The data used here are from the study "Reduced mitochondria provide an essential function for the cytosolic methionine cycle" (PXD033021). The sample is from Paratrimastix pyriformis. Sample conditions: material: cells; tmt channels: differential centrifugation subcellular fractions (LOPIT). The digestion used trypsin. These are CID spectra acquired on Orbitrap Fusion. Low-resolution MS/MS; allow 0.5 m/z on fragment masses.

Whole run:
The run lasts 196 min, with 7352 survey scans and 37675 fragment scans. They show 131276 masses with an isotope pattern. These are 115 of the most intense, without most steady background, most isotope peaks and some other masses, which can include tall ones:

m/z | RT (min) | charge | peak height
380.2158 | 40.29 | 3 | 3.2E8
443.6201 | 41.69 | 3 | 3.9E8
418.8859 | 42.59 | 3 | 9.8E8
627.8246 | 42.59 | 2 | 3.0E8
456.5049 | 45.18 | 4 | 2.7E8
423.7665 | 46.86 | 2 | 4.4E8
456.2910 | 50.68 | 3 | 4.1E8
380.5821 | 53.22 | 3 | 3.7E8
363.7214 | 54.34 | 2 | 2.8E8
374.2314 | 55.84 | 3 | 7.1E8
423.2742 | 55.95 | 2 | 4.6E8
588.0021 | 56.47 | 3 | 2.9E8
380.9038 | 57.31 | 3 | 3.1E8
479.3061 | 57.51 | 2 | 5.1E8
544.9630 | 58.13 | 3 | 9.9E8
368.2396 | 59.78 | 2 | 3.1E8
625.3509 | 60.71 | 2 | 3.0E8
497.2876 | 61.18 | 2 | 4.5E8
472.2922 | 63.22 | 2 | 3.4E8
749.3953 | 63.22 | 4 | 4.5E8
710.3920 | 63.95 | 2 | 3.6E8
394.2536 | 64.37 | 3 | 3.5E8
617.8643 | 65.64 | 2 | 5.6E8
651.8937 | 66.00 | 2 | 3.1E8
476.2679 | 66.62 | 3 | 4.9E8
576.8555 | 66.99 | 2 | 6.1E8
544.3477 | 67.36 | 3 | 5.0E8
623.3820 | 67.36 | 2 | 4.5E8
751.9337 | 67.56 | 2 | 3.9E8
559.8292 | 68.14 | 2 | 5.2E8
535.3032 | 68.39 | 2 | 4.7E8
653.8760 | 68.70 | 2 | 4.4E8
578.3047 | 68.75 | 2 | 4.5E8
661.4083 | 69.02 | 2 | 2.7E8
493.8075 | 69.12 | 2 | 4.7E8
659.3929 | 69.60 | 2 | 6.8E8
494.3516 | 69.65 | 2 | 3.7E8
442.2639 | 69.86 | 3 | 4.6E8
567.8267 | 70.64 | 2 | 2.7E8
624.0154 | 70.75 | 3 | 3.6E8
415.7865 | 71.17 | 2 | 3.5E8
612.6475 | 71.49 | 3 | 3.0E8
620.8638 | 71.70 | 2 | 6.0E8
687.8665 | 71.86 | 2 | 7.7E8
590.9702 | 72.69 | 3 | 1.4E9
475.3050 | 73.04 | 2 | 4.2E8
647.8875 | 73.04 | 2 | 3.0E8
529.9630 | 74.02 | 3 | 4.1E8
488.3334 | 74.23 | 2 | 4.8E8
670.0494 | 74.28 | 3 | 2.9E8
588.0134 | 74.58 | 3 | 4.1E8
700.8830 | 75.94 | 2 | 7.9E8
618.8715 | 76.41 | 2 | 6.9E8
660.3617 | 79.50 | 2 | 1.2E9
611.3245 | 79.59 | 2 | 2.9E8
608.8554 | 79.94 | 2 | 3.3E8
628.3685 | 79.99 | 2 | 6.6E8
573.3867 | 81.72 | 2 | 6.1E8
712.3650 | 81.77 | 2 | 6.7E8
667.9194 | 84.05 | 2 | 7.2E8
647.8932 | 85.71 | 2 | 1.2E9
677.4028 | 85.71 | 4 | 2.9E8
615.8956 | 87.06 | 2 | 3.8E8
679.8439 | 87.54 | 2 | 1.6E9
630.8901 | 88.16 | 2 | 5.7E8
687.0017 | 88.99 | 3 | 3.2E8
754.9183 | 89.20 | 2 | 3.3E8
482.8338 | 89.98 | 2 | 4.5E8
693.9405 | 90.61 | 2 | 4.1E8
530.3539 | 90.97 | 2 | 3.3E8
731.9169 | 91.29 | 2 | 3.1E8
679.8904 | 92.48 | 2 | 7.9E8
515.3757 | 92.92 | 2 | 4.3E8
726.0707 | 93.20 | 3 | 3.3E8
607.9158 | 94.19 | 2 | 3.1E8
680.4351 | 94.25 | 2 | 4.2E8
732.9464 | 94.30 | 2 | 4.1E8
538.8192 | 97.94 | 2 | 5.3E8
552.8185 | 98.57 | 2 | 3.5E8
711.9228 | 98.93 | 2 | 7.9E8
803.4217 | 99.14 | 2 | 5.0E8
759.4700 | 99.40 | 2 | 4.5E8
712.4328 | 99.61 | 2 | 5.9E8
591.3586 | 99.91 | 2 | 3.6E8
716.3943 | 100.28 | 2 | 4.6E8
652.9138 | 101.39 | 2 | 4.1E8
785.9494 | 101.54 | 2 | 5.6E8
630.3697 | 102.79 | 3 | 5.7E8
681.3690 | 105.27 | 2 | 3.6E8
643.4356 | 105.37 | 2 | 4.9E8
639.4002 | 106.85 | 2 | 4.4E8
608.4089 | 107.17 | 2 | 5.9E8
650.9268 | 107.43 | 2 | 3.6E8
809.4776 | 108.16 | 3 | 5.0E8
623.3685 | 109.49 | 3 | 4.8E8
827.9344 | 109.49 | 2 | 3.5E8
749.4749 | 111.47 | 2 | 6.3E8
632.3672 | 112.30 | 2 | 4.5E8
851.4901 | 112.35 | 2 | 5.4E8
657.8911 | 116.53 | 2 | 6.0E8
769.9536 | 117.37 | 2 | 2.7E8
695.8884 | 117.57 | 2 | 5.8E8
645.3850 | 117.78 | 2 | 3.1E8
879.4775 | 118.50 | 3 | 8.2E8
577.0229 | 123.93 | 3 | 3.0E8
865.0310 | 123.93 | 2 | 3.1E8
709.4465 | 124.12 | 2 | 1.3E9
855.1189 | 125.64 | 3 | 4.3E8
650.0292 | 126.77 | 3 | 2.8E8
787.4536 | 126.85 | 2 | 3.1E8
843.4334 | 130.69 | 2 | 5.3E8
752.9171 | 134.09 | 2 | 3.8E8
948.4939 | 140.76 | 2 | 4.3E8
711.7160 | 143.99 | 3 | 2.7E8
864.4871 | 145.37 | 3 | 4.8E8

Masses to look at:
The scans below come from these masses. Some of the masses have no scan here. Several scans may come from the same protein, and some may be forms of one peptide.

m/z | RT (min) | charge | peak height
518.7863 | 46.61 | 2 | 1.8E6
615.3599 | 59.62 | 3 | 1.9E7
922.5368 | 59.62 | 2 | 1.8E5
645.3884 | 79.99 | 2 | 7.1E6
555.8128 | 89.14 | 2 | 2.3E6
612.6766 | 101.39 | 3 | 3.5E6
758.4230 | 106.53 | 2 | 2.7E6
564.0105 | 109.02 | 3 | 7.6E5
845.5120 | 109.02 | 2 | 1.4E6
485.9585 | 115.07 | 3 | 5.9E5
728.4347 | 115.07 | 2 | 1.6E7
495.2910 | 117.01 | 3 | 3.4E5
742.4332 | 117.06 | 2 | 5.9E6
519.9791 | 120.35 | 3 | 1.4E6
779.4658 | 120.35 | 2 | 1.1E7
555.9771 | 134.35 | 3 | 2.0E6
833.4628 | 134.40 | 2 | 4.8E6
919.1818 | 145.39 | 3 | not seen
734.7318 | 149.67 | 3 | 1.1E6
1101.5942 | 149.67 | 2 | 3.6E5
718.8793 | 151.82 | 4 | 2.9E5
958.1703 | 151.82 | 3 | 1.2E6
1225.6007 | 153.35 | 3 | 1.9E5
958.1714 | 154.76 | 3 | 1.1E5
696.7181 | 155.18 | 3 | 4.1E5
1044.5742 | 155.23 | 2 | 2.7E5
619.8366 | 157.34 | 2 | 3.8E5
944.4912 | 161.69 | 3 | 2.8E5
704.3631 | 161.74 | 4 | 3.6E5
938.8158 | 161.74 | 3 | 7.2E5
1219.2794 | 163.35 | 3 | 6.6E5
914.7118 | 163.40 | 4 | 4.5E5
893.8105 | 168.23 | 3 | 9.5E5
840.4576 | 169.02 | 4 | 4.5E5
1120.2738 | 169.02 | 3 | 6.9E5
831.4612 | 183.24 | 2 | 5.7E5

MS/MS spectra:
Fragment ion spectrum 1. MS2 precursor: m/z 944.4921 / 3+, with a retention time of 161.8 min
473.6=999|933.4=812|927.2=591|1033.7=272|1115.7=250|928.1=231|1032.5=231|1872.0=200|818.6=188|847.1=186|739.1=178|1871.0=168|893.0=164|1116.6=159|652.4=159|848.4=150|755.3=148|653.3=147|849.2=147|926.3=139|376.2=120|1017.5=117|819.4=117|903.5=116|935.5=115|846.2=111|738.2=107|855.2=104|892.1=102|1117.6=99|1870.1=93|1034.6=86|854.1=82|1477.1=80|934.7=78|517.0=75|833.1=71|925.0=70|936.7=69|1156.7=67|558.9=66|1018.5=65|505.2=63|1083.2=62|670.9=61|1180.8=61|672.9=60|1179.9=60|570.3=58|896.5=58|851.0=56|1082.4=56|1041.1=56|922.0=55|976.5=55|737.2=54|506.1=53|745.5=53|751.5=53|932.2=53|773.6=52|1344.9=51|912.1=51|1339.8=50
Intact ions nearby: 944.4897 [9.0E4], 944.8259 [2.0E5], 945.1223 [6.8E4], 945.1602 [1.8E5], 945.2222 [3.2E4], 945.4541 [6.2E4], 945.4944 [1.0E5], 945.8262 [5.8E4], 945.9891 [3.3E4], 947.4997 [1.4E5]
Proposed peptides:
1. (tmt)-IDAGADMIVTQM(ox)C(cam)FSPPVFEK(tmt) with an M+1 precursor, 0.90
Fragment matches: y1+ at 376.2 | y6++ at 473.6 | y2+ at 505.2 | y7++ at 517.0 | y3+ at 652.4 | b11++ at 672.9 | y4+ at 751.5 | y5+ at 848.4 | b7+ at 903.5 | b15-H2O++ at 934.7 | y7+ at 1032.5 | b9+ at 1115.7 | b9+ M+1 at 1116.6 | y9+ at 1339.8 | b11+ at 1344.9

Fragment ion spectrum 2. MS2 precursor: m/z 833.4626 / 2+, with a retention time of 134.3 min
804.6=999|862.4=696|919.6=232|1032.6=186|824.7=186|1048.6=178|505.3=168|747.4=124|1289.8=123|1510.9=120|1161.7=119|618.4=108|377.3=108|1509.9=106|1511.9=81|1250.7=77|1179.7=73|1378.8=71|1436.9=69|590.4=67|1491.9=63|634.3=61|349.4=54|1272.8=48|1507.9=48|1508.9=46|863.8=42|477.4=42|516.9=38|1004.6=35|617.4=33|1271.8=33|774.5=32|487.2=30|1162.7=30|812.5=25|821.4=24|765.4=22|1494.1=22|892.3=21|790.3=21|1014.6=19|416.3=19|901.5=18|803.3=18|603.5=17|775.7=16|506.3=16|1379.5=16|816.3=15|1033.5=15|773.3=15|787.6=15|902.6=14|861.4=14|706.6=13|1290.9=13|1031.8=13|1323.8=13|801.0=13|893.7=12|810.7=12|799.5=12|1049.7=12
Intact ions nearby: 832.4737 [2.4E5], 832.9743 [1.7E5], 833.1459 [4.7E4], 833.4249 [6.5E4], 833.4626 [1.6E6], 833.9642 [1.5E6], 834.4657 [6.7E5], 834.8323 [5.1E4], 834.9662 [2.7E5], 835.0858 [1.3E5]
Proposed peptides:
1. (tmt)-FQIEDGIFAQIR, 0.99
Fragment matches: a1+ at 349.4 | b1+ at 377.3 | y3+ at 416.3 | a2+ at 477.4 | b2+ at 505.3 | b2+ M+1 at 506.3 | a3+ at 590.4 | y5-NH3+ at 617.4 | b3+ at 618.4 | y5+ at 634.3 | b4+ or y6+ at 747.4 | y7+ at 804.6 | precursor-H2O++ at 824.7 | b5+ at 862.4 | y8+ at 919.6 | a7+ at 1004.6 | b7-H2O+ at 1014.6 | b7+ at 1032.6 | b7+ M+1 at 1033.5 | y9+ at 1048.6 | y9+ M+1 at 1049.7 | y10+ at 1161.7 | b8+ at 1179.7 | b9+ at 1250.7 | y11-H2O+ at 1271.8 | y11-NH3+ at 1272.8 | y11+ at 1289.8 | y11+ M+1 at 1290.9 | b10+ at 1378.8 | b11+ at 1491.9

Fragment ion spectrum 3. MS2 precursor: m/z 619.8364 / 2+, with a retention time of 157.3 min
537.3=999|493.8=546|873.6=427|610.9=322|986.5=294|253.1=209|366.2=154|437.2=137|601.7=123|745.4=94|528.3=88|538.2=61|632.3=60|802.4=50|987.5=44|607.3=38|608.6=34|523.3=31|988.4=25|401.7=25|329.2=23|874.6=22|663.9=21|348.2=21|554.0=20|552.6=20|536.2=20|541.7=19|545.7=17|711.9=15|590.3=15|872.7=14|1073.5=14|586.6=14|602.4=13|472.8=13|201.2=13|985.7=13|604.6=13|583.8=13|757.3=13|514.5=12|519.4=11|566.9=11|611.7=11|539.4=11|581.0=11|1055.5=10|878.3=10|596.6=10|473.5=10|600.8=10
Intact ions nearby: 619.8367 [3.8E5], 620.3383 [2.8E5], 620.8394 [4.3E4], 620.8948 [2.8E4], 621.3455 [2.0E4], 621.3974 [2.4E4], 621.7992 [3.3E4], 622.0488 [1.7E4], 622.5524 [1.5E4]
Proposed peptides:
1. (tmt)-EC(cam)ILGALSF, 0.99
Fragment matches: y2+ at 253.1 | y3-H2O+ at 348.2 | y3+ at 366.2 | y4+ at 437.2 | y6+ at 607.3 | precursor-H2O++ at 610.9 | b3+ at 632.3 | b4+ at 745.4 | b5+ at 802.4 | b6+ at 873.6 | b6+ M+1 at 874.6 | b7+ at 986.5 | b7+ M+1 at 987.5

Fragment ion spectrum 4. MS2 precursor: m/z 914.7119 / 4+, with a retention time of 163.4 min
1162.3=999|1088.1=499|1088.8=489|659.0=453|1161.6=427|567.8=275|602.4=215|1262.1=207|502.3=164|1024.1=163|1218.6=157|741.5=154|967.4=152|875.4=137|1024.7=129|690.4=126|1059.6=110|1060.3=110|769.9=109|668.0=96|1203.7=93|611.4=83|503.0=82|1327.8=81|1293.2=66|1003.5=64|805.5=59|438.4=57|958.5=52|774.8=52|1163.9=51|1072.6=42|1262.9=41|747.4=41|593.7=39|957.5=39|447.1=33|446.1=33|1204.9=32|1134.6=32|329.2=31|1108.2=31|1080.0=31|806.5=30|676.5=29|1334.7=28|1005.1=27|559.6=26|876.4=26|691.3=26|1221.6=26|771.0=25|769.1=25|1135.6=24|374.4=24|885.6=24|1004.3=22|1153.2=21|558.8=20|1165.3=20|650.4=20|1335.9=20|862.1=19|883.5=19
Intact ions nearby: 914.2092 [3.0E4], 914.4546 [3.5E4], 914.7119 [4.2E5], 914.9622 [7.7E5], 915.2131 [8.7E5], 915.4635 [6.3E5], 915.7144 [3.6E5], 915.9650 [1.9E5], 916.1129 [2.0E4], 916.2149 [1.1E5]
Proposed peptides:
1. (tmt)-ESPFGQQMSIFGANPTEIAHLVDPLANQVC(cam)R, 0.99
Fragment matches: b2+ at 446.1 | b7++ at 502.3 | b8++ at 567.8 | b9++ at 611.4 | b10++ at 668.0 | y5+ at 676.5 | b4+ at 690.4 | b4+ M+1 at 691.3 | b11++ at 741.5 | b12++ at 769.9 | b6+ at 875.4 | b6+ M+1 at 876.4 | y8+ at 957.5 | y17++ at 967.4 | b7+ at 1003.5 | b7+ M+1 at 1004.3 | y18++ at 1024.1 | y19++ at 1059.6 | y9+ at 1072.6 | y20++ at 1088.1 | b8+ at 1134.6 | b8+ M+1 at 1135.6 | y21++ at 1161.6 | b9-H2O+ at 1203.7 | b9-H2O+ M+1 at 1204.9 | b9+ at 1221.6 | y23++ at 1262.1 | b10+ at 1334.7 | b10+ M+1 at 1335.9

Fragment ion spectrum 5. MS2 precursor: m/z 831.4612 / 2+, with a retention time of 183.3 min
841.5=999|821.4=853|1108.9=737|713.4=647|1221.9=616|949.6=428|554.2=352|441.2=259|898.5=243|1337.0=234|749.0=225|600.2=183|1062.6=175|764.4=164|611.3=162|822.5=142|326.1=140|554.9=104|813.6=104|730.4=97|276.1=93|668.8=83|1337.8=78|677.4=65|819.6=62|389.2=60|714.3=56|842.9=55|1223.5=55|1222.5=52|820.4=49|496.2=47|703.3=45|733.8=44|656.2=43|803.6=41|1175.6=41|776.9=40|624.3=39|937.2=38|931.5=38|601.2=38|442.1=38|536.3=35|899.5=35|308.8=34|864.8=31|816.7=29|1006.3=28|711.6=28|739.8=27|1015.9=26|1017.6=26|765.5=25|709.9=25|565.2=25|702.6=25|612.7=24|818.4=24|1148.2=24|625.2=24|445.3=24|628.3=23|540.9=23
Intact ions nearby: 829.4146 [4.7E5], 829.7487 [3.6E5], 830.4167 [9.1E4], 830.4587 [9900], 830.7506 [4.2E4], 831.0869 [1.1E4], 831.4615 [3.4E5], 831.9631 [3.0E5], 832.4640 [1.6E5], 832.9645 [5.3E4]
Proposed peptides:
1. (tmt)-LGSLLQGPILDC(cam)F, 0.99
Fragment matches: y2+ at 326.1 | y3+ at 441.2 | y3+ M+1 at 442.1 | y4-H2O+ at 536.3 | y4+ at 554.2 | b4+ at 600.2 | b4+ M+1 at 601.2 | b5+ at 713.4 | b5+ M+1 at 714.3 | y6+ at 764.4 | y6+ M+1 at 765.5 | a6+ at 813.6 | y7+ at 821.4 | b6+ at 841.5 | b7+ at 898.5 | b7+ M+1 at 899.5 | y8-H2O+ at 931.5 | y8+ at 949.6 | y9+ at 1062.6 | b9+ at 1108.9 | y10+ at 1175.6 | b10+ at 1221.9 | b11+ at 1337.0 | b11+ M+1 at 1337.8

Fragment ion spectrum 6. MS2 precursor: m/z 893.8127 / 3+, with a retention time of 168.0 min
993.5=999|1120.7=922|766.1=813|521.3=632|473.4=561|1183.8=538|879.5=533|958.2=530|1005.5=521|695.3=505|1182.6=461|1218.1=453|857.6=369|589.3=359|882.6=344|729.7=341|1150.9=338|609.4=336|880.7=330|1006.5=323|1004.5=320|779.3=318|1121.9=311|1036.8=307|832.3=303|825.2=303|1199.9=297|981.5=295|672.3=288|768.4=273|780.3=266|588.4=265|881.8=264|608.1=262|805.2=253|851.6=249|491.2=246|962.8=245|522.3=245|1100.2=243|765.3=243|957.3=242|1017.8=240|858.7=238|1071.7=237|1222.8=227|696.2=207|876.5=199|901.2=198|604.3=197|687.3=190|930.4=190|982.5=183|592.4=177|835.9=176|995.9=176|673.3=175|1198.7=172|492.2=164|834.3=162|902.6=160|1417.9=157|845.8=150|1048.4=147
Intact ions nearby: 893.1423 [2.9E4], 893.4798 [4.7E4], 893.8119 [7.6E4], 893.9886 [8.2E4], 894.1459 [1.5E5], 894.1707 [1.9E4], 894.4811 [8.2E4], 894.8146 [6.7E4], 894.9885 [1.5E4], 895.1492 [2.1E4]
Proposed peptides:
1. (tmt)-VSESFLLDPAQIDGVIASSGFAAR, 0.90
Fragment matches: y5+ at 521.3 | y5+ M+1 at 522.3 | y6+ at 608.1 | y7+ at 695.3 | y7+ M+1 at 696.2 | b12++ at 765.3 | b5+ at 779.3 | b14++ at 851.6 | y9+ at 879.5 | y9+ M+1 at 880.7 | b15++ at 901.2 | b17++ at 993.5 | b7+ at 1005.5 | b7+ M+1 at 1006.5 | b18++ at 1036.8 | b8+ at 1120.7 | b21++ at 1182.6 | b22++ at 1218.1

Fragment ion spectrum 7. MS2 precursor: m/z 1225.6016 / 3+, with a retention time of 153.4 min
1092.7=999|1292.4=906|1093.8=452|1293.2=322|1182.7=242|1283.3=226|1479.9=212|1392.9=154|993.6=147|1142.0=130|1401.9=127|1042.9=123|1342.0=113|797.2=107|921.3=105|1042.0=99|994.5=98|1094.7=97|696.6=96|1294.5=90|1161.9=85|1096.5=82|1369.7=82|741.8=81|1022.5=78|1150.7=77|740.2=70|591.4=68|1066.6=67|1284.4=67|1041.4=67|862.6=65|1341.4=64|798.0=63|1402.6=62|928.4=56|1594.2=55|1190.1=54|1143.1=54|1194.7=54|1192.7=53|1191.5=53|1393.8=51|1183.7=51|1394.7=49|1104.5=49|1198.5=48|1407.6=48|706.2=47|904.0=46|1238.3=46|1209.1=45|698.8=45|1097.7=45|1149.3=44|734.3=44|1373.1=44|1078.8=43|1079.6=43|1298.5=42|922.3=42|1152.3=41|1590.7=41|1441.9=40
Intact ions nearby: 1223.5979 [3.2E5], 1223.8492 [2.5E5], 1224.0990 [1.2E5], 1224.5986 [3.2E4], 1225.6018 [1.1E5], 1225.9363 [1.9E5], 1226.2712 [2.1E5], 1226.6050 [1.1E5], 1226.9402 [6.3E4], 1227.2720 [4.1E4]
Proposed peptides:
1. (tmt)-YLLN(deam)GAMVPWSGAYDNVNSPIC(cam)TSQDASGK(tmt), 0.90
Fragment matches: b4+ at 734.3 | b6+ at 862.6 | y15++ at 904.0 | y7+ at 921.3 | y7+ M+1 at 922.3 | b7+ at 993.6 | b7+ M+1 at 994.5 | y8+ at 1022.5 | y17++ at 1042.9 | y18++ at 1078.8 | b8+ at 1092.7 | b8+ M+1 at 1093.8 | y20++ at 1150.7 | y9+ at 1182.7 | y9+ M+1 at 1183.7 | y22-H2O++ at 1283.3 | y22++ at 1292.4 | y23++ at 1342.0 | y11+ at 1392.9 | y11+ M+1 at 1393.8 | y12+ at 1479.9

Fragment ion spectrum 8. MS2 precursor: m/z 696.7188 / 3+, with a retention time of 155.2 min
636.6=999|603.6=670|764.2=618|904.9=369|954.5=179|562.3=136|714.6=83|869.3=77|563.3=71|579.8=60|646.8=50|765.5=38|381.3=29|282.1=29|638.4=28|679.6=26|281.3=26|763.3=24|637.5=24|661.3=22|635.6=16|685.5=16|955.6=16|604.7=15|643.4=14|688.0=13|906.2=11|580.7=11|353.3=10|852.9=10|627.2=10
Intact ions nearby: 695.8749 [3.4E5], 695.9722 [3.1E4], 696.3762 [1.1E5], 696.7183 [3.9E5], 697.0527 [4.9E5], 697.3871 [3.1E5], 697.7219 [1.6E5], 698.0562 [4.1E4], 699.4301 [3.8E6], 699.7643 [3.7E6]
Proposed peptides:
1. (tmt)-IFHEEQFGPIVPIAVY, 0.90
Fragment matches: y2+ at 281.3 | y5+ at 562.3 | y6+ at 661.3 | b10++ at 714.6 | b11++ at 764.2 | b13++ at 869.3 | b14++ at 904.9 | b15++ at 954.5

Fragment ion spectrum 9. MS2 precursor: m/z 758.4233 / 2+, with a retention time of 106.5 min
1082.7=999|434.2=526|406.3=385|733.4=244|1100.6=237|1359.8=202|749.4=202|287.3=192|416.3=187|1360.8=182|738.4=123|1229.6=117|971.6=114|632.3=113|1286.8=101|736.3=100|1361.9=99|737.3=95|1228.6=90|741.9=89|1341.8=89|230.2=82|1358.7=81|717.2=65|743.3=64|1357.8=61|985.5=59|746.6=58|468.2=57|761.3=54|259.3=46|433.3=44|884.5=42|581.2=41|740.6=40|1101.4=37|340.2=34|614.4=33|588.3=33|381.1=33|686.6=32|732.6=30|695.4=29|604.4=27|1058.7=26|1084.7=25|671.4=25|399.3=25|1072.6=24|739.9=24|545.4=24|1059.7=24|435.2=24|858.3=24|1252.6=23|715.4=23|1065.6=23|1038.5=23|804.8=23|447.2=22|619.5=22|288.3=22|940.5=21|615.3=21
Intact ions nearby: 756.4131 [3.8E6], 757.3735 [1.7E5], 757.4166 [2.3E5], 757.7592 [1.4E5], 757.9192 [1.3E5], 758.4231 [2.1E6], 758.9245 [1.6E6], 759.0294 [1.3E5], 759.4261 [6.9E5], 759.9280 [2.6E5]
Proposed peptides:
1. (tmt)-GFPTEPLEQLR, 0.99
Fragment matches: a1+ at 259.3 | b1+ at 287.3 | y2+ at 288.3 | y3-NH3+ at 399.3 | a2+ at 406.3 | y3+ or b2-H2O+ at 416.3 | b2+ at 434.2 | b2+ M+1 at 435.2 | y4+ at 545.4 | a4+ at 604.4 | b4-H2O+ at 614.4 | b4+ at 632.3 | y6-NH3+ at 738.4 | precursor-H2O++ at 749.4 | b5+ at 761.3 | b6+ at 858.3 | y7+ at 884.5 | b7+ at 971.6 | y8+ at 985.5 | y9-NH3+ at 1065.6 | a8+ at 1072.6 | y9+ at 1082.7 | b8+ at 1100.6 | b8+ M+1 at 1101.4 | b9+ at 1228.6 | y10+ at 1229.6 | b10+ at 1341.8

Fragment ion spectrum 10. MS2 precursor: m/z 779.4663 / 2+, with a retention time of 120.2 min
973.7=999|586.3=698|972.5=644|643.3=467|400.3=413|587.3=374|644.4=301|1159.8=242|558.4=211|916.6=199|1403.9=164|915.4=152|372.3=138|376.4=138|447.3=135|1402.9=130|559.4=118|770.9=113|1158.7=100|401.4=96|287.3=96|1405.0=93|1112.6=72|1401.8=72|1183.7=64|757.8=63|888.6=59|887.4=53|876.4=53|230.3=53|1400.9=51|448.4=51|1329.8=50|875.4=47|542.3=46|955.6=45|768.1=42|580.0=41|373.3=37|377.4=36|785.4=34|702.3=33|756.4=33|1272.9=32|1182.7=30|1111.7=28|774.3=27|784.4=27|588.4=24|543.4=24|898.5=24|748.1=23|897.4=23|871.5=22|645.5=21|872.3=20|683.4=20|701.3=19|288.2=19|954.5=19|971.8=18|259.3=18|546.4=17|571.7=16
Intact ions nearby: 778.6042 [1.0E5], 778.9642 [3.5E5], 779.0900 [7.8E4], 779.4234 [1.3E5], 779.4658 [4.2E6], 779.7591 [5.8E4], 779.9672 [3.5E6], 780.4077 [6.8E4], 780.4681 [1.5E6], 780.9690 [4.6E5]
Proposed peptides:
1. (tmt)-GLWPTMPVAK(tmt), 0.99
Fragment matches: a1+ at 259.3 | b1+ at 287.3 | a2+ at 372.3 | y1+ at 376.4 | y1+ M+1 at 377.4 | b2+ at 400.3 | b2+ M+1 at 401.4 | y2+ at 447.3 | y2+ M+1 at 448.4 | y3+ at 546.4 | a3+ at 558.4 | y8++ at 580.0 | b3+ at 586.3 | y4+ at 643.3 | b4+ at 683.4 | b5+ at 784.4 | y6+ at 875.4 | b6-H2O+ at 897.4 | b6+ at 915.4 | y7-H2O+ at 954.5 | y7-NH3+ at 955.6 | y7+ at 972.5 | b8+ at 1111.7 | y8+ at 1158.7 | b9+ at 1182.7

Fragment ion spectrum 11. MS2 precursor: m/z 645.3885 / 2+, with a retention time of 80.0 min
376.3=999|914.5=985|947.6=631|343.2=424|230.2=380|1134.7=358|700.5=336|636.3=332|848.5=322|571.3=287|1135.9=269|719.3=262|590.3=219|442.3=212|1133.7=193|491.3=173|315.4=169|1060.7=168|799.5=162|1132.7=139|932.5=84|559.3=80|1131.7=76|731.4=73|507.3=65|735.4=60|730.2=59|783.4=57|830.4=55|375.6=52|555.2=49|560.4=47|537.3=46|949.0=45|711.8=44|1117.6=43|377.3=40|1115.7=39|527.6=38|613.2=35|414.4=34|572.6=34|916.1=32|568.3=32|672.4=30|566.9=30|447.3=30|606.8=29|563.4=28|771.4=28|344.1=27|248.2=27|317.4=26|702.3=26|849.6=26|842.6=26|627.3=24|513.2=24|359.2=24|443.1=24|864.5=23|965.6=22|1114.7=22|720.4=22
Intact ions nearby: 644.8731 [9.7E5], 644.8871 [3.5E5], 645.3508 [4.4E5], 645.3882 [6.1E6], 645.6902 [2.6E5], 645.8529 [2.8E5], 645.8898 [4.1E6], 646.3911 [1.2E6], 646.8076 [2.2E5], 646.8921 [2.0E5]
Proposed peptides:
1. (tmt)-IVEEVDK(tmt), 0.99
Fragment matches: a1+ at 315.4 | b1+ at 343.2 | y1-NH3+ at 359.2 | y1+ at 376.3 | y1+ M+1 at 377.3 | a2+ at 414.4 | b2+ at 442.3 | y2+ at 491.3 | b3+ at 571.3 | y3+ at 590.3 | precursor-H2O++ at 636.3 | b4+ at 700.5 | y4+ at 719.3 | y4+ M+1 at 720.4 | b5+ at 799.5 | y5+ at 848.5 | y5+ M+1 at 849.6 | b6+ at 914.5 | y6+ at 947.6

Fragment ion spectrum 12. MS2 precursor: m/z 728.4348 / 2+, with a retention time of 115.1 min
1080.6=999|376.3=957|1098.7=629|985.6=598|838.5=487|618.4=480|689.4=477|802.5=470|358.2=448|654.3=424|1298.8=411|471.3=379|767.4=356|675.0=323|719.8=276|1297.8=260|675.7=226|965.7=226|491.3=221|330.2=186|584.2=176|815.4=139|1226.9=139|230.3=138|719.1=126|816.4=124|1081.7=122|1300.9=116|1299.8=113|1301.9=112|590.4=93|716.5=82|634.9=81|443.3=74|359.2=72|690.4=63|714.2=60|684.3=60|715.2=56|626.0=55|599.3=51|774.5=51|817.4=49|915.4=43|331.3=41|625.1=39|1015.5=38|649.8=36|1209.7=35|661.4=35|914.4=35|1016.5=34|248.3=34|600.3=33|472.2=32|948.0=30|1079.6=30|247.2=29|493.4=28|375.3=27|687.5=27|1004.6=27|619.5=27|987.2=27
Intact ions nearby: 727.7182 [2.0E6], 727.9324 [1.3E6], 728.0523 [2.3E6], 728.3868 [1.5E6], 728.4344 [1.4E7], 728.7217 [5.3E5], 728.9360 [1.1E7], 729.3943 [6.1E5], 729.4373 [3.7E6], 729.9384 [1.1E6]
Proposed peptides:
1. (tmt)-QLFALYDK(tmt), 0.99
Fragment matches: a1+ at 330.2 | b1+ at 358.2 | y1+ at 376.3 | a2+ at 443.3 | b2+ at 471.3 | b2+ M+1 at 472.2 | y2+ at 491.3 | y6++ at 493.4 | a3+ at 590.4 | b3+ at 618.4 | b3+ M+1 at 619.5 | y3+ at 654.3 | a4+ at 661.4 | b4+ at 689.4 | b4+ M+1 at 690.4 | y4+ at 767.4 | a5+ at 774.5 | b5+ at 802.5 | y5+ at 838.5 | b6+ at 965.7 | y6+ at 985.6 | b7+ at 1080.6 | b7+ M+1 at 1081.7 | y7+ at 1098.7

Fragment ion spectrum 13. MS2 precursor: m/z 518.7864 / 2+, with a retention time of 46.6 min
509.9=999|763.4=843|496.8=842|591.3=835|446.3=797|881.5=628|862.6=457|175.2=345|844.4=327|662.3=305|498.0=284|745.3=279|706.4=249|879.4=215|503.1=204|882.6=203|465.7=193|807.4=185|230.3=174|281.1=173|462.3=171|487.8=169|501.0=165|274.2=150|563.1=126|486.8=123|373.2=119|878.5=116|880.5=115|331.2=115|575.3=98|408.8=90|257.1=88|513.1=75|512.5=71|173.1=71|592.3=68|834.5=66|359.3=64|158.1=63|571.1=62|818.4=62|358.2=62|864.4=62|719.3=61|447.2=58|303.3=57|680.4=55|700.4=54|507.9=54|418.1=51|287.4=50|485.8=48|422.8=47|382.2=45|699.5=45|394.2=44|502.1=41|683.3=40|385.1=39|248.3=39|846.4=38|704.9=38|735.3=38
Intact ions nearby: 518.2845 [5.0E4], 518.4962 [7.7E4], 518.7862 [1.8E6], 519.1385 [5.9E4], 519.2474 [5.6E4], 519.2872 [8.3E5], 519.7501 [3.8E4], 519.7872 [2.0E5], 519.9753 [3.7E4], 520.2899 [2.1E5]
Proposed peptides:
1. (tmt)-TMEATVR, 0.99
Fragment matches: y1-NH3+ at 158.1 | y1+ at 175.2 | y2-NH3+ at 257.1 | y2+ at 274.2 | a1+ at 303.3 | b1+ at 331.2 | y3-NH3+ at 358.2 | y4+ at 446.3 | y4+ M+1 at 447.2 | b2+ at 462.3 | precursor-H2O++ at 509.9 | y5+ at 575.3 | b3+ at 591.3 | b3+ M+1 at 592.3 | b4+ at 662.3 | y6+ at 706.4 | b5+ at 763.4 | a6+ at 834.5 | b6+ at 862.6

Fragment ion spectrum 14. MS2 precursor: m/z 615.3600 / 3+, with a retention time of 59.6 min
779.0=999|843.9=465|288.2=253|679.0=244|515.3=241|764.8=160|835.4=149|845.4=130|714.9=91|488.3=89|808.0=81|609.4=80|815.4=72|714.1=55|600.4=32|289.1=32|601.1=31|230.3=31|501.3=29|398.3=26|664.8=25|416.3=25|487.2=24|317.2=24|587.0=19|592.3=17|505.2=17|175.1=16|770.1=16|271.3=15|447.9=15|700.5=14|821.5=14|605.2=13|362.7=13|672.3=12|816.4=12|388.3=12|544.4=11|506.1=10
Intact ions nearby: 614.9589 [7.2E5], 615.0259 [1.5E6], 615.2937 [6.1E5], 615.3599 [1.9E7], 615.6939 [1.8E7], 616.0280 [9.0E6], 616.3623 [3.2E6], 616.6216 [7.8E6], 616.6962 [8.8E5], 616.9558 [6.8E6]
Proposed peptides:
1. (tmt)-SVAGGAK(tmt)PTEAEIR, 0.99
Fragment matches: y2+ at 288.2 | b1+ at 317.2 | b2-H2O+ at 398.3 | b2+ at 416.3 | b3+ at 487.2 | y4+ at 488.3 | b7++ at 515.3 | b4+ at 544.4 | precursor-H2O+++ at 609.4 | b10++ at 679.0 | y12++ or b11++ at 714.9 | y13++ at 764.8 | b12++ at 779.0 | y7+ at 815.4 | y7+ M+1 at 816.4 | b13++ at 835.4

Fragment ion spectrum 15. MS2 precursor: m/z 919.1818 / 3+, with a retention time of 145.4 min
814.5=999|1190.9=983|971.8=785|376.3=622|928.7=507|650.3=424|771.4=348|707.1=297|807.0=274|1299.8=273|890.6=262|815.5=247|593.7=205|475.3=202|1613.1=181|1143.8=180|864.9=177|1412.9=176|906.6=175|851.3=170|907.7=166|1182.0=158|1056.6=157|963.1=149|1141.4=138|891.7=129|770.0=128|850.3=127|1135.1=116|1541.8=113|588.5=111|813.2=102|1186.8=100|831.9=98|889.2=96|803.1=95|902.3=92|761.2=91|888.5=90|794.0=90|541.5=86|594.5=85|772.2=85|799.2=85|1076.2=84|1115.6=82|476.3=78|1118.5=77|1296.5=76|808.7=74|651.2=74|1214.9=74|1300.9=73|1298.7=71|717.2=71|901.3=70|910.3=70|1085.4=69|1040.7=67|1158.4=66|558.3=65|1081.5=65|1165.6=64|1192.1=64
Proposed peptides:
1. (tmt)-FVVADEPQAILEASQNPELVK(tmt), 0.99
Fragment matches: y1+ at 376.3 | y2+ at 475.3 | y3+ at 588.5 | b10++ at 650.3 | b11++ at 707.1 | b12++ at 771.4 | b13++ at 807.0 | y5+ at 814.5 | y5+ M+1 at 815.5 | b6+ at 890.6 | b6+ M+1 at 891.7 | y6+ at 928.7 | b16++ at 971.8 | y7+ at 1056.6 | b8+ at 1115.6 | b19++ at 1141.4 | y8+ at 1143.8 | b9+ at 1186.8 | b20++ at 1190.9 | y9+ at 1214.9 | b10+ at 1299.8 | b10+ M+1 at 1300.9 | b11+ at 1412.9 | b12+ at 1541.8 | b13+ at 1613.1

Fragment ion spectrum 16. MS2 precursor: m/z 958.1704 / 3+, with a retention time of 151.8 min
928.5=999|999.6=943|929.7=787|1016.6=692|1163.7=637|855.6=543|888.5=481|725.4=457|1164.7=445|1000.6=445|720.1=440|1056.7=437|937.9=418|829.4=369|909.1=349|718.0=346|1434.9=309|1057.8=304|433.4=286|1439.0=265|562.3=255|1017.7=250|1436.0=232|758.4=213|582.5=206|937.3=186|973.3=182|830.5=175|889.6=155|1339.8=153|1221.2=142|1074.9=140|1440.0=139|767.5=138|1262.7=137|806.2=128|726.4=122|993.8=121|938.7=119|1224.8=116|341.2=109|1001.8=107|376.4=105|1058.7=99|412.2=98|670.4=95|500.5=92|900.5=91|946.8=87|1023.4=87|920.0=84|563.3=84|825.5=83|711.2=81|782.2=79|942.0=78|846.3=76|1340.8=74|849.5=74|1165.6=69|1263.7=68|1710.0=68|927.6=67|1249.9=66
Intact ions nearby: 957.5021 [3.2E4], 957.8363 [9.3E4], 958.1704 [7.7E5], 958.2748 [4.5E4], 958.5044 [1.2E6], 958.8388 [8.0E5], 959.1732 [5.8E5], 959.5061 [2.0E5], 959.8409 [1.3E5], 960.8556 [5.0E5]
Proposed peptides:
1. (tmt)-TIWGAAVAGPADVN(deam)GVFGAYYEGK(tmt), 0.95
Fragment matches: y1+ at 376.4 | y2+ at 433.4 | y3+ at 562.3 | y3+ M+1 at 563.3 | y8++ at 582.5 | b12++ at 670.4 | y11++ at 718.0 | b13++ at 720.1 | y4+ at 725.4 | y4+ M+1 at 726.4 | b5+ at 758.4 | y12++ at 767.5 | b15++ at 806.2 | b6+ at 829.4 | b6+ M+1 at 830.5 | b16-H2O++ at 846.3 | b16++ at 855.6 | y5+ at 888.5 | y5+ M+1 at 889.6 | y15++ at 909.1 | b17-H2O++ at 920.0 | b7+ at 928.5 | y16++ at 937.9 | y17++ at 973.3 | b8+ at 999.6 | b8+ M+1 at 1000.6 | y7+ at 1016.6 | y7+ M+1 at 1017.7 | b9+ at 1056.7 | b9+ M+1 at 1057.8 | b20++ at 1074.9 | y8+ at 1163.7 | y8+ M+1 at 1164.7 | b11+ at 1224.8 | y9+ at 1262.7 | y9+ M+1 at 1263.7 | b12+ at 1339.8 | b12+ M+1 at 1340.8 | y11+ at 1434.9 | y11+ M+1 at 1436.0 | b13+ at 1439.0 | b13+ M+1 at 1440.0 | b16+ at 1710.0

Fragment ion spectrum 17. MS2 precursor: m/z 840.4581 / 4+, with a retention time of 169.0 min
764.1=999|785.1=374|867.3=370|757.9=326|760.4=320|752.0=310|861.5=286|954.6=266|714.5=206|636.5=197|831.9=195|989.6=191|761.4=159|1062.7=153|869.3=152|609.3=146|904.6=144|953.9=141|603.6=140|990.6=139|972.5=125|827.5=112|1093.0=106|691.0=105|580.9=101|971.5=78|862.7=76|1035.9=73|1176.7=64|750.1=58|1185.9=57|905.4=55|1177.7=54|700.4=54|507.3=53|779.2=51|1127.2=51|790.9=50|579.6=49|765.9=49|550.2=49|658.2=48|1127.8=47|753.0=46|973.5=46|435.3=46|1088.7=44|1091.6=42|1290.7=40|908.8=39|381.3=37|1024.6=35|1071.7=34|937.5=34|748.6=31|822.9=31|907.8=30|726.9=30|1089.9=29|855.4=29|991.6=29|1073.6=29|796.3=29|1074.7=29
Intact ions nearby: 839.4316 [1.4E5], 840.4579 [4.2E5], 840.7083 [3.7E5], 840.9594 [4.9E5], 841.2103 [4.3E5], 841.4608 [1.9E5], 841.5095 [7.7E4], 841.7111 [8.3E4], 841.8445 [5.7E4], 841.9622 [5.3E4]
Relative to scan 8, this peptide measures about 1270.67 Da heavier. Shared peaks include that scan's b10++, b11++, b13++ and b14++.
Proposed peptides:
1. (tmt)-IFHEEQFGPIVPIAVYNSVQTPLDFIR, 0.99
Fragment matches: y3+ at 435.3 | y4+ at 550.2 | b7++ at 580.9 | b8++ or b3-H2O+ at 609.3 | b10++ at 714.5 | y6+ at 760.4 | y6+ M+1 at 761.4 | b11++ at 764.1 | y7+ at 861.5 | b13++ at 869.3 | b14++ at 904.6 | b15++ at 953.9 | y8-H2O+ at 971.5 | y8-NH3+ at 972.5 | y8-NH3+ M+1 at 973.5 | y8+ at 989.6 | y8+ M+1 at 990.6 | b16++ at 1035.9 | y19-H2O++ at 1062.7 | y9+ at 1088.7 | y9+ M+1 at 1089.9 | b17++ at 1093.0 | b19++ at 1185.9

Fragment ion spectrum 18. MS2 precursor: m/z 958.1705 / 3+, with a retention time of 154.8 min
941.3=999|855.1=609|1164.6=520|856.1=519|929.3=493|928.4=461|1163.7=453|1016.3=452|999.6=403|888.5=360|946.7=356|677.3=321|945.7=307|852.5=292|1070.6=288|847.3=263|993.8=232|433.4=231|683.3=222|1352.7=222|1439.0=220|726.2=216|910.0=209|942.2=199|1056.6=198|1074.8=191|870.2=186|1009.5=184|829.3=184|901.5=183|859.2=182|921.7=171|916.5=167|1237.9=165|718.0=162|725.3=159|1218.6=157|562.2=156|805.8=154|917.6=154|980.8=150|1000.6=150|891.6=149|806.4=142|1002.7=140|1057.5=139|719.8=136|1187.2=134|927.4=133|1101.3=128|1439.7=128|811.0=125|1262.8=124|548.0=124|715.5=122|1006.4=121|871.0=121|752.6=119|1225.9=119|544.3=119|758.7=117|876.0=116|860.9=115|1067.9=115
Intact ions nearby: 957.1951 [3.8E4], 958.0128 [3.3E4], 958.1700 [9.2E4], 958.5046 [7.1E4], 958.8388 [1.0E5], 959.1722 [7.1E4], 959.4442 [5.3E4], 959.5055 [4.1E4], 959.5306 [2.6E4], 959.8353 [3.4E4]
Same precursor as scan 16, but 3 min later. Recurring here: that scan's b20++, y2+, y4+, y5+, y7+, y8+, y9+ and y11++.
Proposed peptides:
1. (tmt)-TIWGAAVAGPADVN(deam)GVFGAYYEGK(tmt), 0.90
Fragment matches: y2+ at 433.4 | y11++ at 718.0 | y4+ at 725.3 | b6+ at 829.3 | y14++ at 860.9 | y5+ at 888.5 | b17++ at 929.3 | b8+ at 999.6 | b8+ M+1 at 1000.6 | y7+ at 1016.3 | b9+ at 1056.6 | b9+ M+1 at 1057.5 | b20++ at 1074.8 | y8+ at 1163.7 | y9+ at 1262.8 | b13+ at 1439.0

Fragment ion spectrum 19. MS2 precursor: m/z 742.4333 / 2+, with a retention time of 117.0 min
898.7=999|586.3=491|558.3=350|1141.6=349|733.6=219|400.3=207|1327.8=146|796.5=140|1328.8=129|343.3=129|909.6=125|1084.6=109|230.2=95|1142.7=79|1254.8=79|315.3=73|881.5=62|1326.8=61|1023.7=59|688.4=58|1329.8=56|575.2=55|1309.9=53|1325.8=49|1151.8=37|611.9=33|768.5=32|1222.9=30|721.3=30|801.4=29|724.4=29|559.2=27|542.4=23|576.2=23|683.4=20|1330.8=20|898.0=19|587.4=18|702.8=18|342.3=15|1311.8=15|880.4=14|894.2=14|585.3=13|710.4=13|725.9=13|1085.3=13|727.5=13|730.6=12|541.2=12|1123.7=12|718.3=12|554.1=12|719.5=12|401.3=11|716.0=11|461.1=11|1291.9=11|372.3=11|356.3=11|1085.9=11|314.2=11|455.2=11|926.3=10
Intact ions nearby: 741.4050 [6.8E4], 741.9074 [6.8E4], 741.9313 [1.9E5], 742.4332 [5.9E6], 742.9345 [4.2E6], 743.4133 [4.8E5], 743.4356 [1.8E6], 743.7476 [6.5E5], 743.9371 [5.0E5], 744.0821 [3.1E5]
Proposed peptides:
1. (tmt)-LGWPIINQASR, 0.99
Fragment matches: b1+ at 343.3 | b2+ at 400.3 | b2+ M+1 at 401.3 | a3+ at 558.3 | y5+ at 575.2 | y5+ M+1 at 576.2 | b3+ at 586.3 | b3+ M+1 at 587.4 | y6+ at 688.4 | precursor-H2O++ at 733.6 | a5+ at 768.5 | b5+ at 796.5 | y7+ at 801.4 | y8+ at 898.7 | b6+ at 909.6 | b7+ at 1023.7 | y9+ at 1084.6 | y10+ at 1141.6 | y10+ M+1 at 1142.7 | b8+ at 1151.8 | b9+ at 1222.9 | b10+ at 1309.9

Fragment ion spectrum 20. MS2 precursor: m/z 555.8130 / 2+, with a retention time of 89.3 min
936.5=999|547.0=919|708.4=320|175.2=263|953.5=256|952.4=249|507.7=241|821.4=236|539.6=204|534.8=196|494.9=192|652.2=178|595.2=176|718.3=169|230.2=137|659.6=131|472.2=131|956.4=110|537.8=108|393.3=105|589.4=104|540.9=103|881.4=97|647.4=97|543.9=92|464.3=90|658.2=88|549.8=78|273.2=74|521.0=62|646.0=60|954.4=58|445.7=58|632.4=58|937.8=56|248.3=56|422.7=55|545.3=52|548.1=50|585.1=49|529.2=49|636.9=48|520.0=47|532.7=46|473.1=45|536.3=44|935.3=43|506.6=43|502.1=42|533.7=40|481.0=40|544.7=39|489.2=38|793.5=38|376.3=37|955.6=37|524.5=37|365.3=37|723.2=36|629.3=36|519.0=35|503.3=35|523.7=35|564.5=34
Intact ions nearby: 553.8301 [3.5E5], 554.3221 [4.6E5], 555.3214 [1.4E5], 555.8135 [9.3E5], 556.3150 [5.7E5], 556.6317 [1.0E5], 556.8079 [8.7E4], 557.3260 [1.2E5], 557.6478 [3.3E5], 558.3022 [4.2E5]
Proposed peptides:
1. (tmt)-YAMLIDR, 0.80
2. another sequence or form, 0.20
Fragment matches: y1+ at 175.2 | y2-NH3+ at 273.2 | a1+ at 365.3 | b1+ at 393.3 | b2+ at 464.3 | precursor-H2O++ at 547.0 | b3+ at 595.2 | y5-H2O+ at 629.3 | y5+ at 647.4 | b4+ at 708.4 | y6+ at 718.3 | a5+ at 793.5 | b5+ at 821.4 | b6+ at 936.5

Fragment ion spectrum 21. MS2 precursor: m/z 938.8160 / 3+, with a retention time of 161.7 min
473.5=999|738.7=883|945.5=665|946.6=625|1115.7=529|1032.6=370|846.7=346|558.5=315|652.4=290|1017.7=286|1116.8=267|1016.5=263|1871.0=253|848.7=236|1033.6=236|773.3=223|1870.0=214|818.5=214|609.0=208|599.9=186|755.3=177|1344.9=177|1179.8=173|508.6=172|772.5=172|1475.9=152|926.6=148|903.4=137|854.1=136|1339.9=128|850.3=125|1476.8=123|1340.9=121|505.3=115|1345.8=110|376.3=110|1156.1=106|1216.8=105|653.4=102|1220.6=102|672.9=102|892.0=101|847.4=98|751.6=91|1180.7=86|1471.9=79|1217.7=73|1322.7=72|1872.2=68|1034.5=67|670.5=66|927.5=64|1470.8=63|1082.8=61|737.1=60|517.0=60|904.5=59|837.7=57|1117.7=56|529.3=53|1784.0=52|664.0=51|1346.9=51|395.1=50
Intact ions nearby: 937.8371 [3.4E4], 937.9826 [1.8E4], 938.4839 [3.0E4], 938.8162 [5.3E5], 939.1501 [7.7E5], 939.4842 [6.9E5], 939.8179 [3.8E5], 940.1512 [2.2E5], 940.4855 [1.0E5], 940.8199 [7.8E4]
Proposed peptides:
1. (tmt)-IDAGADMIVTQMC(cam)FSPPVFEK(tmt), 0.99
Fragment matches: y1+ at 376.3 | y6++ at 473.5 | y2+ at 505.3 | y7++ at 517.0 | b3+ at 529.3 | b9++ or a4+ at 558.5 | b10-H2O++ at 599.9 | b10++ at 609.0 | y3+ at 652.4 | y3+ M+1 at 653.4 | b11-H2O++ at 664.0 | y9++ at 670.5 | b11++ at 672.9 | b12++ at 738.7 | y4+ at 751.6 | b6+ at 772.5 | b13++ at 818.5 | y5+ at 848.7 | y12++ at 850.3 | b14++ at 892.0 | b7+ at 903.4 | b7+ M+1 at 904.5 | b15-H2O++ at 926.6 | y6+ at 945.5 | b8+ at 1016.5 | y7+ at 1032.6 | y7+ M+1 at 1033.6 | b9+ at 1115.7 | b9+ M+1 at 1116.8 | y8+ at 1179.8 | y8+ M+1 at 1180.7 | b10+ at 1216.8 | b10+ M+1 at 1217.7 | b20++ at 1220.6 | y9-NH3+ at 1322.7 | y9+ at 1339.9 | y9+ M+1 at 1340.9 | b11+ at 1344.9 | b11+ M+1 at 1345.8 | y10+ at 1470.8 | b12+ at 1475.9 | b12+ M+1 at 1476.8 | b15+ at 1870.0 | b15+ M+1 at 1871.0

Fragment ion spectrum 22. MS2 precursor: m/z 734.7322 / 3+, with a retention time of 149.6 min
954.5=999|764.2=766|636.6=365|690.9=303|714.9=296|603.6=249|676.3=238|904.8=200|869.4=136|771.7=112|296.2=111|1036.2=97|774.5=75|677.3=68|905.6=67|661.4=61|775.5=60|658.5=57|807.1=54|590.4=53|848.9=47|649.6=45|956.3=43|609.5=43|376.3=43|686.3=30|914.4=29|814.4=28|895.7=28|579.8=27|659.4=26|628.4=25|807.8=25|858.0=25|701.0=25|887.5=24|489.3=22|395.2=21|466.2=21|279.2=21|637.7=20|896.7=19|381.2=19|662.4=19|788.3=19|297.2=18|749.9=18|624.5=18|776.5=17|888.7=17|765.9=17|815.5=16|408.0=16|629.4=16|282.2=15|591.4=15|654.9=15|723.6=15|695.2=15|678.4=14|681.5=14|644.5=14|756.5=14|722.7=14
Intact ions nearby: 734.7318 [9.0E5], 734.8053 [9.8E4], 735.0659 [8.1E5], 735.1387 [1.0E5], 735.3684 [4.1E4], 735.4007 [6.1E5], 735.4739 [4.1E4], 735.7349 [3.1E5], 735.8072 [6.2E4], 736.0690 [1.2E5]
Against scan 8, the neutral mass is about 114.04 Da heavier. Recurring here: scan 8's b10++, b11++, b13++, b14++ and b15++. Shifted by that mass: that scan's y2+ to 395.2 (y3+ here), y5+ to 676.3 (y6+ here).
Proposed peptides:
1. (tmt)-IFHEEQFGPIVPIAVYN, 0.99
Fragment matches: y2-NH3+ at 279.2 | y2+ at 296.2 | y3+ at 395.2 | y4+ at 466.2 | y6+ at 676.3 | y6+ M+1 at 677.3 | b10++ at 714.9 | b11++ at 764.2 | b13++ at 869.4 | b14++ at 904.8 | b15++ at 954.5

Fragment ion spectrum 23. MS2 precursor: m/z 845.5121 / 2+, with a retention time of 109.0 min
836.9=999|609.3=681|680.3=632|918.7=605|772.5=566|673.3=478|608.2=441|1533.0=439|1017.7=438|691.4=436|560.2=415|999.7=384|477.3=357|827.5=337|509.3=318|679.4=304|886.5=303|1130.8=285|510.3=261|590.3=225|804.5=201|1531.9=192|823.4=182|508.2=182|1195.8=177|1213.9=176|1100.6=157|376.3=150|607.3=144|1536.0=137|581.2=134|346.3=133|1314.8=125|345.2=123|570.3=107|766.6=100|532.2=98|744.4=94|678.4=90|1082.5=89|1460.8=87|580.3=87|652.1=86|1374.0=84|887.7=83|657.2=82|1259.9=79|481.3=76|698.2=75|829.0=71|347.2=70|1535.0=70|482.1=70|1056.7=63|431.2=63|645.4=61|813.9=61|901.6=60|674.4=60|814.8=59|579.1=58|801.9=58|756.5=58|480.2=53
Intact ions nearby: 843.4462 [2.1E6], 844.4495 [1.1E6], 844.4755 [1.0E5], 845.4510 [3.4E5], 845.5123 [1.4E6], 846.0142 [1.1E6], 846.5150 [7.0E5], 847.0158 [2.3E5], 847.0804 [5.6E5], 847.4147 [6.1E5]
Proposed peptides:
1. (tmt)-SNELVNLTITK(tmt), 0.99
Fragment matches: y1+ at 376.3 | b2+ at 431.2 | y2+ at 477.3 | y7++ at 509.3 | a3+ at 532.2 | b3+ at 560.2 | y3+ at 590.3 | a4+ at 645.4 | b4+ at 673.3 | y10-H2O++ at 678.4 | y4+ at 691.4 | a5+ at 744.4 | b5+ at 772.5 | y5+ at 804.5 | precursor-H2O++ at 836.9 | b6+ at 886.5 | y6-NH3+ at 901.6 | y6+ at 918.7 | b7+ at 999.7 | y7+ at 1017.7 | b8-H2O+ at 1082.5 | b8+ at 1100.6 | y8+ at 1130.8 | b9-H2O+ at 1195.8 | b9+ at 1213.9 | y9+ at 1259.9 | b10+ at 1314.8 | y10+ at 1374.0

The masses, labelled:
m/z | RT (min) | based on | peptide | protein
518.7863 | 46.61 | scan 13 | (tmt)-TMEATVR | Dynein heavy chain 5 (A0ABQ8UM14)
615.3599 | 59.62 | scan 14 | (tmt)-SVAGGAK(tmt)PTEAEIR | EF-hand domain-containing protein (A0ABQ8UCX7)
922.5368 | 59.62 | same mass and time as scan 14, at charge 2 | (tmt)-SVAGGAK(tmt)PTEAEIR | EF-hand domain-containing protein (A0ABQ8UCX7)
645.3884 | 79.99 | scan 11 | (tmt)-IVEEVDK(tmt) | Succinate-semialdehyde dehydrogenase, mitochondrial (A0ABQ8UMG2)
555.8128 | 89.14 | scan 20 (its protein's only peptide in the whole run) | (tmt)-YAMLIDR (uncertain) | Hapless 2 (A0ABQ8UEL8), if the peptide is right (rests on one peptide)
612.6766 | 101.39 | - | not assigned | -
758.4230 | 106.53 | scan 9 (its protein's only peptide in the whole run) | (tmt)-GFPTEPLEQLR | pyruvate, phosphate dikinase (A0ABQ8UCJ7) (rests on one peptide)
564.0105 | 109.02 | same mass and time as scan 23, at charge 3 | (tmt)-SNELVNLTITK(tmt) | EF-hand domain-containing protein (A0ABQ8UCX7)
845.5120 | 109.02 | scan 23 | (tmt)-SNELVNLTITK(tmt) | EF-hand domain-containing protein (A0ABQ8UCX7)
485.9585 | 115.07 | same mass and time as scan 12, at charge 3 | (tmt)-QLFALYDK(tmt) | EF-hand domain-containing protein (A0ABQ8UCX7)
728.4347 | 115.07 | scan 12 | (tmt)-QLFALYDK(tmt) | EF-hand domain-containing protein (A0ABQ8UCX7)
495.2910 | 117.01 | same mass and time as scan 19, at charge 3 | (tmt)-LGWPIINQASR | Methylenetetrahydrofolate reductase 1 (A0ABQ8UQQ9)
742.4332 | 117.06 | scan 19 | (tmt)-LGWPIINQASR | Methylenetetrahydrofolate reductase 1 (A0ABQ8UQQ9)
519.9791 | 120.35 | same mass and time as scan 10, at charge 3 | (tmt)-GLWPTMPVAK(tmt) | Succinate-semialdehyde dehydrogenase, mitochondrial (A0ABQ8UMG2)
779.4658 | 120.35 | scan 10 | (tmt)-GLWPTMPVAK(tmt) | Succinate-semialdehyde dehydrogenase, mitochondrial (A0ABQ8UMG2)
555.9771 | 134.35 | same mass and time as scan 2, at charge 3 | (tmt)-FQIEDGIFAQIR | Succinate-semialdehyde dehydrogenase, mitochondrial (A0ABQ8UMG2)
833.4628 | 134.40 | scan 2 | (tmt)-FQIEDGIFAQIR | Succinate-semialdehyde dehydrogenase, mitochondrial (A0ABQ8UMG2)
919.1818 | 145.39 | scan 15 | (tmt)-FVVADEPQAILEASQNPELVK(tmt) | Dynein heavy chain 5 (A0ABQ8UM14)
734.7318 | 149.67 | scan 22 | (tmt)-IFHEEQFGPIVPIAVYN | Succinate-semialdehyde dehydrogenase, mitochondrial (A0ABQ8UMG2)
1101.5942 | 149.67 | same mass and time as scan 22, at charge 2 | (tmt)-IFHEEQFGPIVPIAVYN | Succinate-semialdehyde dehydrogenase, mitochondrial (A0ABQ8UMG2)
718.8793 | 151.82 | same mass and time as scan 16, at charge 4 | (tmt)-TIWGAAVAGPADVN(deam)GVFGAYYEGK(tmt) | Methylenetetrahydrofolate reductase 1 (A0ABQ8UQQ9)
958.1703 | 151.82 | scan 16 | (tmt)-TIWGAAVAGPADVN(deam)GVFGAYYEGK(tmt) | Methylenetetrahydrofolate reductase 1 (A0ABQ8UQQ9)
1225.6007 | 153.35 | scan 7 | (tmt)-YLLN(deam)GAMVPWSGAYDNVNSPIC(cam)TSQDASGK(tmt) | Succinate-semialdehyde dehydrogenase, mitochondrial (A0ABQ8UMG2)
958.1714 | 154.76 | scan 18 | (tmt)-TIWGAAVAGPADVN(deam)GVFGAYYEGK(tmt) | Methylenetetrahydrofolate reductase 1 (A0ABQ8UQQ9)
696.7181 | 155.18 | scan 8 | (tmt)-IFHEEQFGPIVPIAVY | Succinate-semialdehyde dehydrogenase, mitochondrial (A0ABQ8UMG2)
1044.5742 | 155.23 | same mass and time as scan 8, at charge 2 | (tmt)-IFHEEQFGPIVPIAVY | Succinate-semialdehyde dehydrogenase, mitochondrial (A0ABQ8UMG2)
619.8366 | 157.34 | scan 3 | (tmt)-EC(cam)ILGALSF | Succinate-semialdehyde dehydrogenase, mitochondrial (A0ABQ8UMG2)
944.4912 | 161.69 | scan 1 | (tmt)-IDAGADMIVTQM(ox)C(cam)FSPPVFEK(tmt) with an M+1 precursor | Methylenetetrahydrofolate reductase 1 (A0ABQ8UQQ9)
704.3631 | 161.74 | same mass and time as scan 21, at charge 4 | (tmt)-IDAGADMIVTQMC(cam)FSPPVFEK(tmt) | Methylenetetrahydrofolate reductase 1 (A0ABQ8UQQ9)
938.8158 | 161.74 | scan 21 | (tmt)-IDAGADMIVTQMC(cam)FSPPVFEK(tmt) | Methylenetetrahydrofolate reductase 1 (A0ABQ8UQQ9)
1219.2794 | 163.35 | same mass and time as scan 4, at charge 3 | (tmt)-ESPFGQQMSIFGANPTEIAHLVDPLANQVC(cam)R | Succinate-semialdehyde dehydrogenase, mitochondrial (A0ABQ8UMG2)
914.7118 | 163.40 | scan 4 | (tmt)-ESPFGQQMSIFGANPTEIAHLVDPLANQVC(cam)R | Succinate-semialdehyde dehydrogenase, mitochondrial (A0ABQ8UMG2)
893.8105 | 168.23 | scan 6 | (tmt)-VSESFLLDPAQIDGVIASSGFAAR | Dynein heavy chain 5 (A0ABQ8UM14)
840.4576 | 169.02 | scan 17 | (tmt)-IFHEEQFGPIVPIAVYNSVQTPLDFIR | Succinate-semialdehyde dehydrogenase, mitochondrial (A0ABQ8UMG2)
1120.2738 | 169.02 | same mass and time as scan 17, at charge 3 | (tmt)-IFHEEQFGPIVPIAVYNSVQTPLDFIR | Succinate-semialdehyde dehydrogenase, mitochondrial (A0ABQ8UMG2)
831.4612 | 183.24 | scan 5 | (tmt)-LGSLLQGPILDC(cam)F | Succinate-semialdehyde dehydrogenase, mitochondrial (A0ABQ8UMG2)

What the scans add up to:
- Scans 1, 16, 18, 19 and 21: 3 peptides of Methylenetetrahydrofolate reductase 1 (PAPYR_5097, A0ABQ8UQQ9). These scans cover residues 175-195, 292-302 and 353-376 of its 566 residues.
- Scans 2, 3, 4, 5, 7, 8, 10, 11, 17 and 22: 10 peptides of Succinate-semialdehyde dehydrogenase, mitochondrial (PAPYR_4398, A0ABQ8UMG2). These scans cover residues 48-77, 110-119, 181-192, 233-245, 323-331, 356-362 and 430-487 of its 559 residues.
- Scans 6, 13 and 15: 3 peptides of Dynein heavy chain 5 (PAPYR_5946, A0ABQ8UM14). These scans cover residues 50-73, 190-196 and 211-231 of its 512 residues.
- Scans 12, 14 and 23: 3 peptides of EF-hand domain-containing protein (PAPYR_7501, A0ABQ8UCX7). These scans cover residues 16-37 and 52-62 of its 180 residues.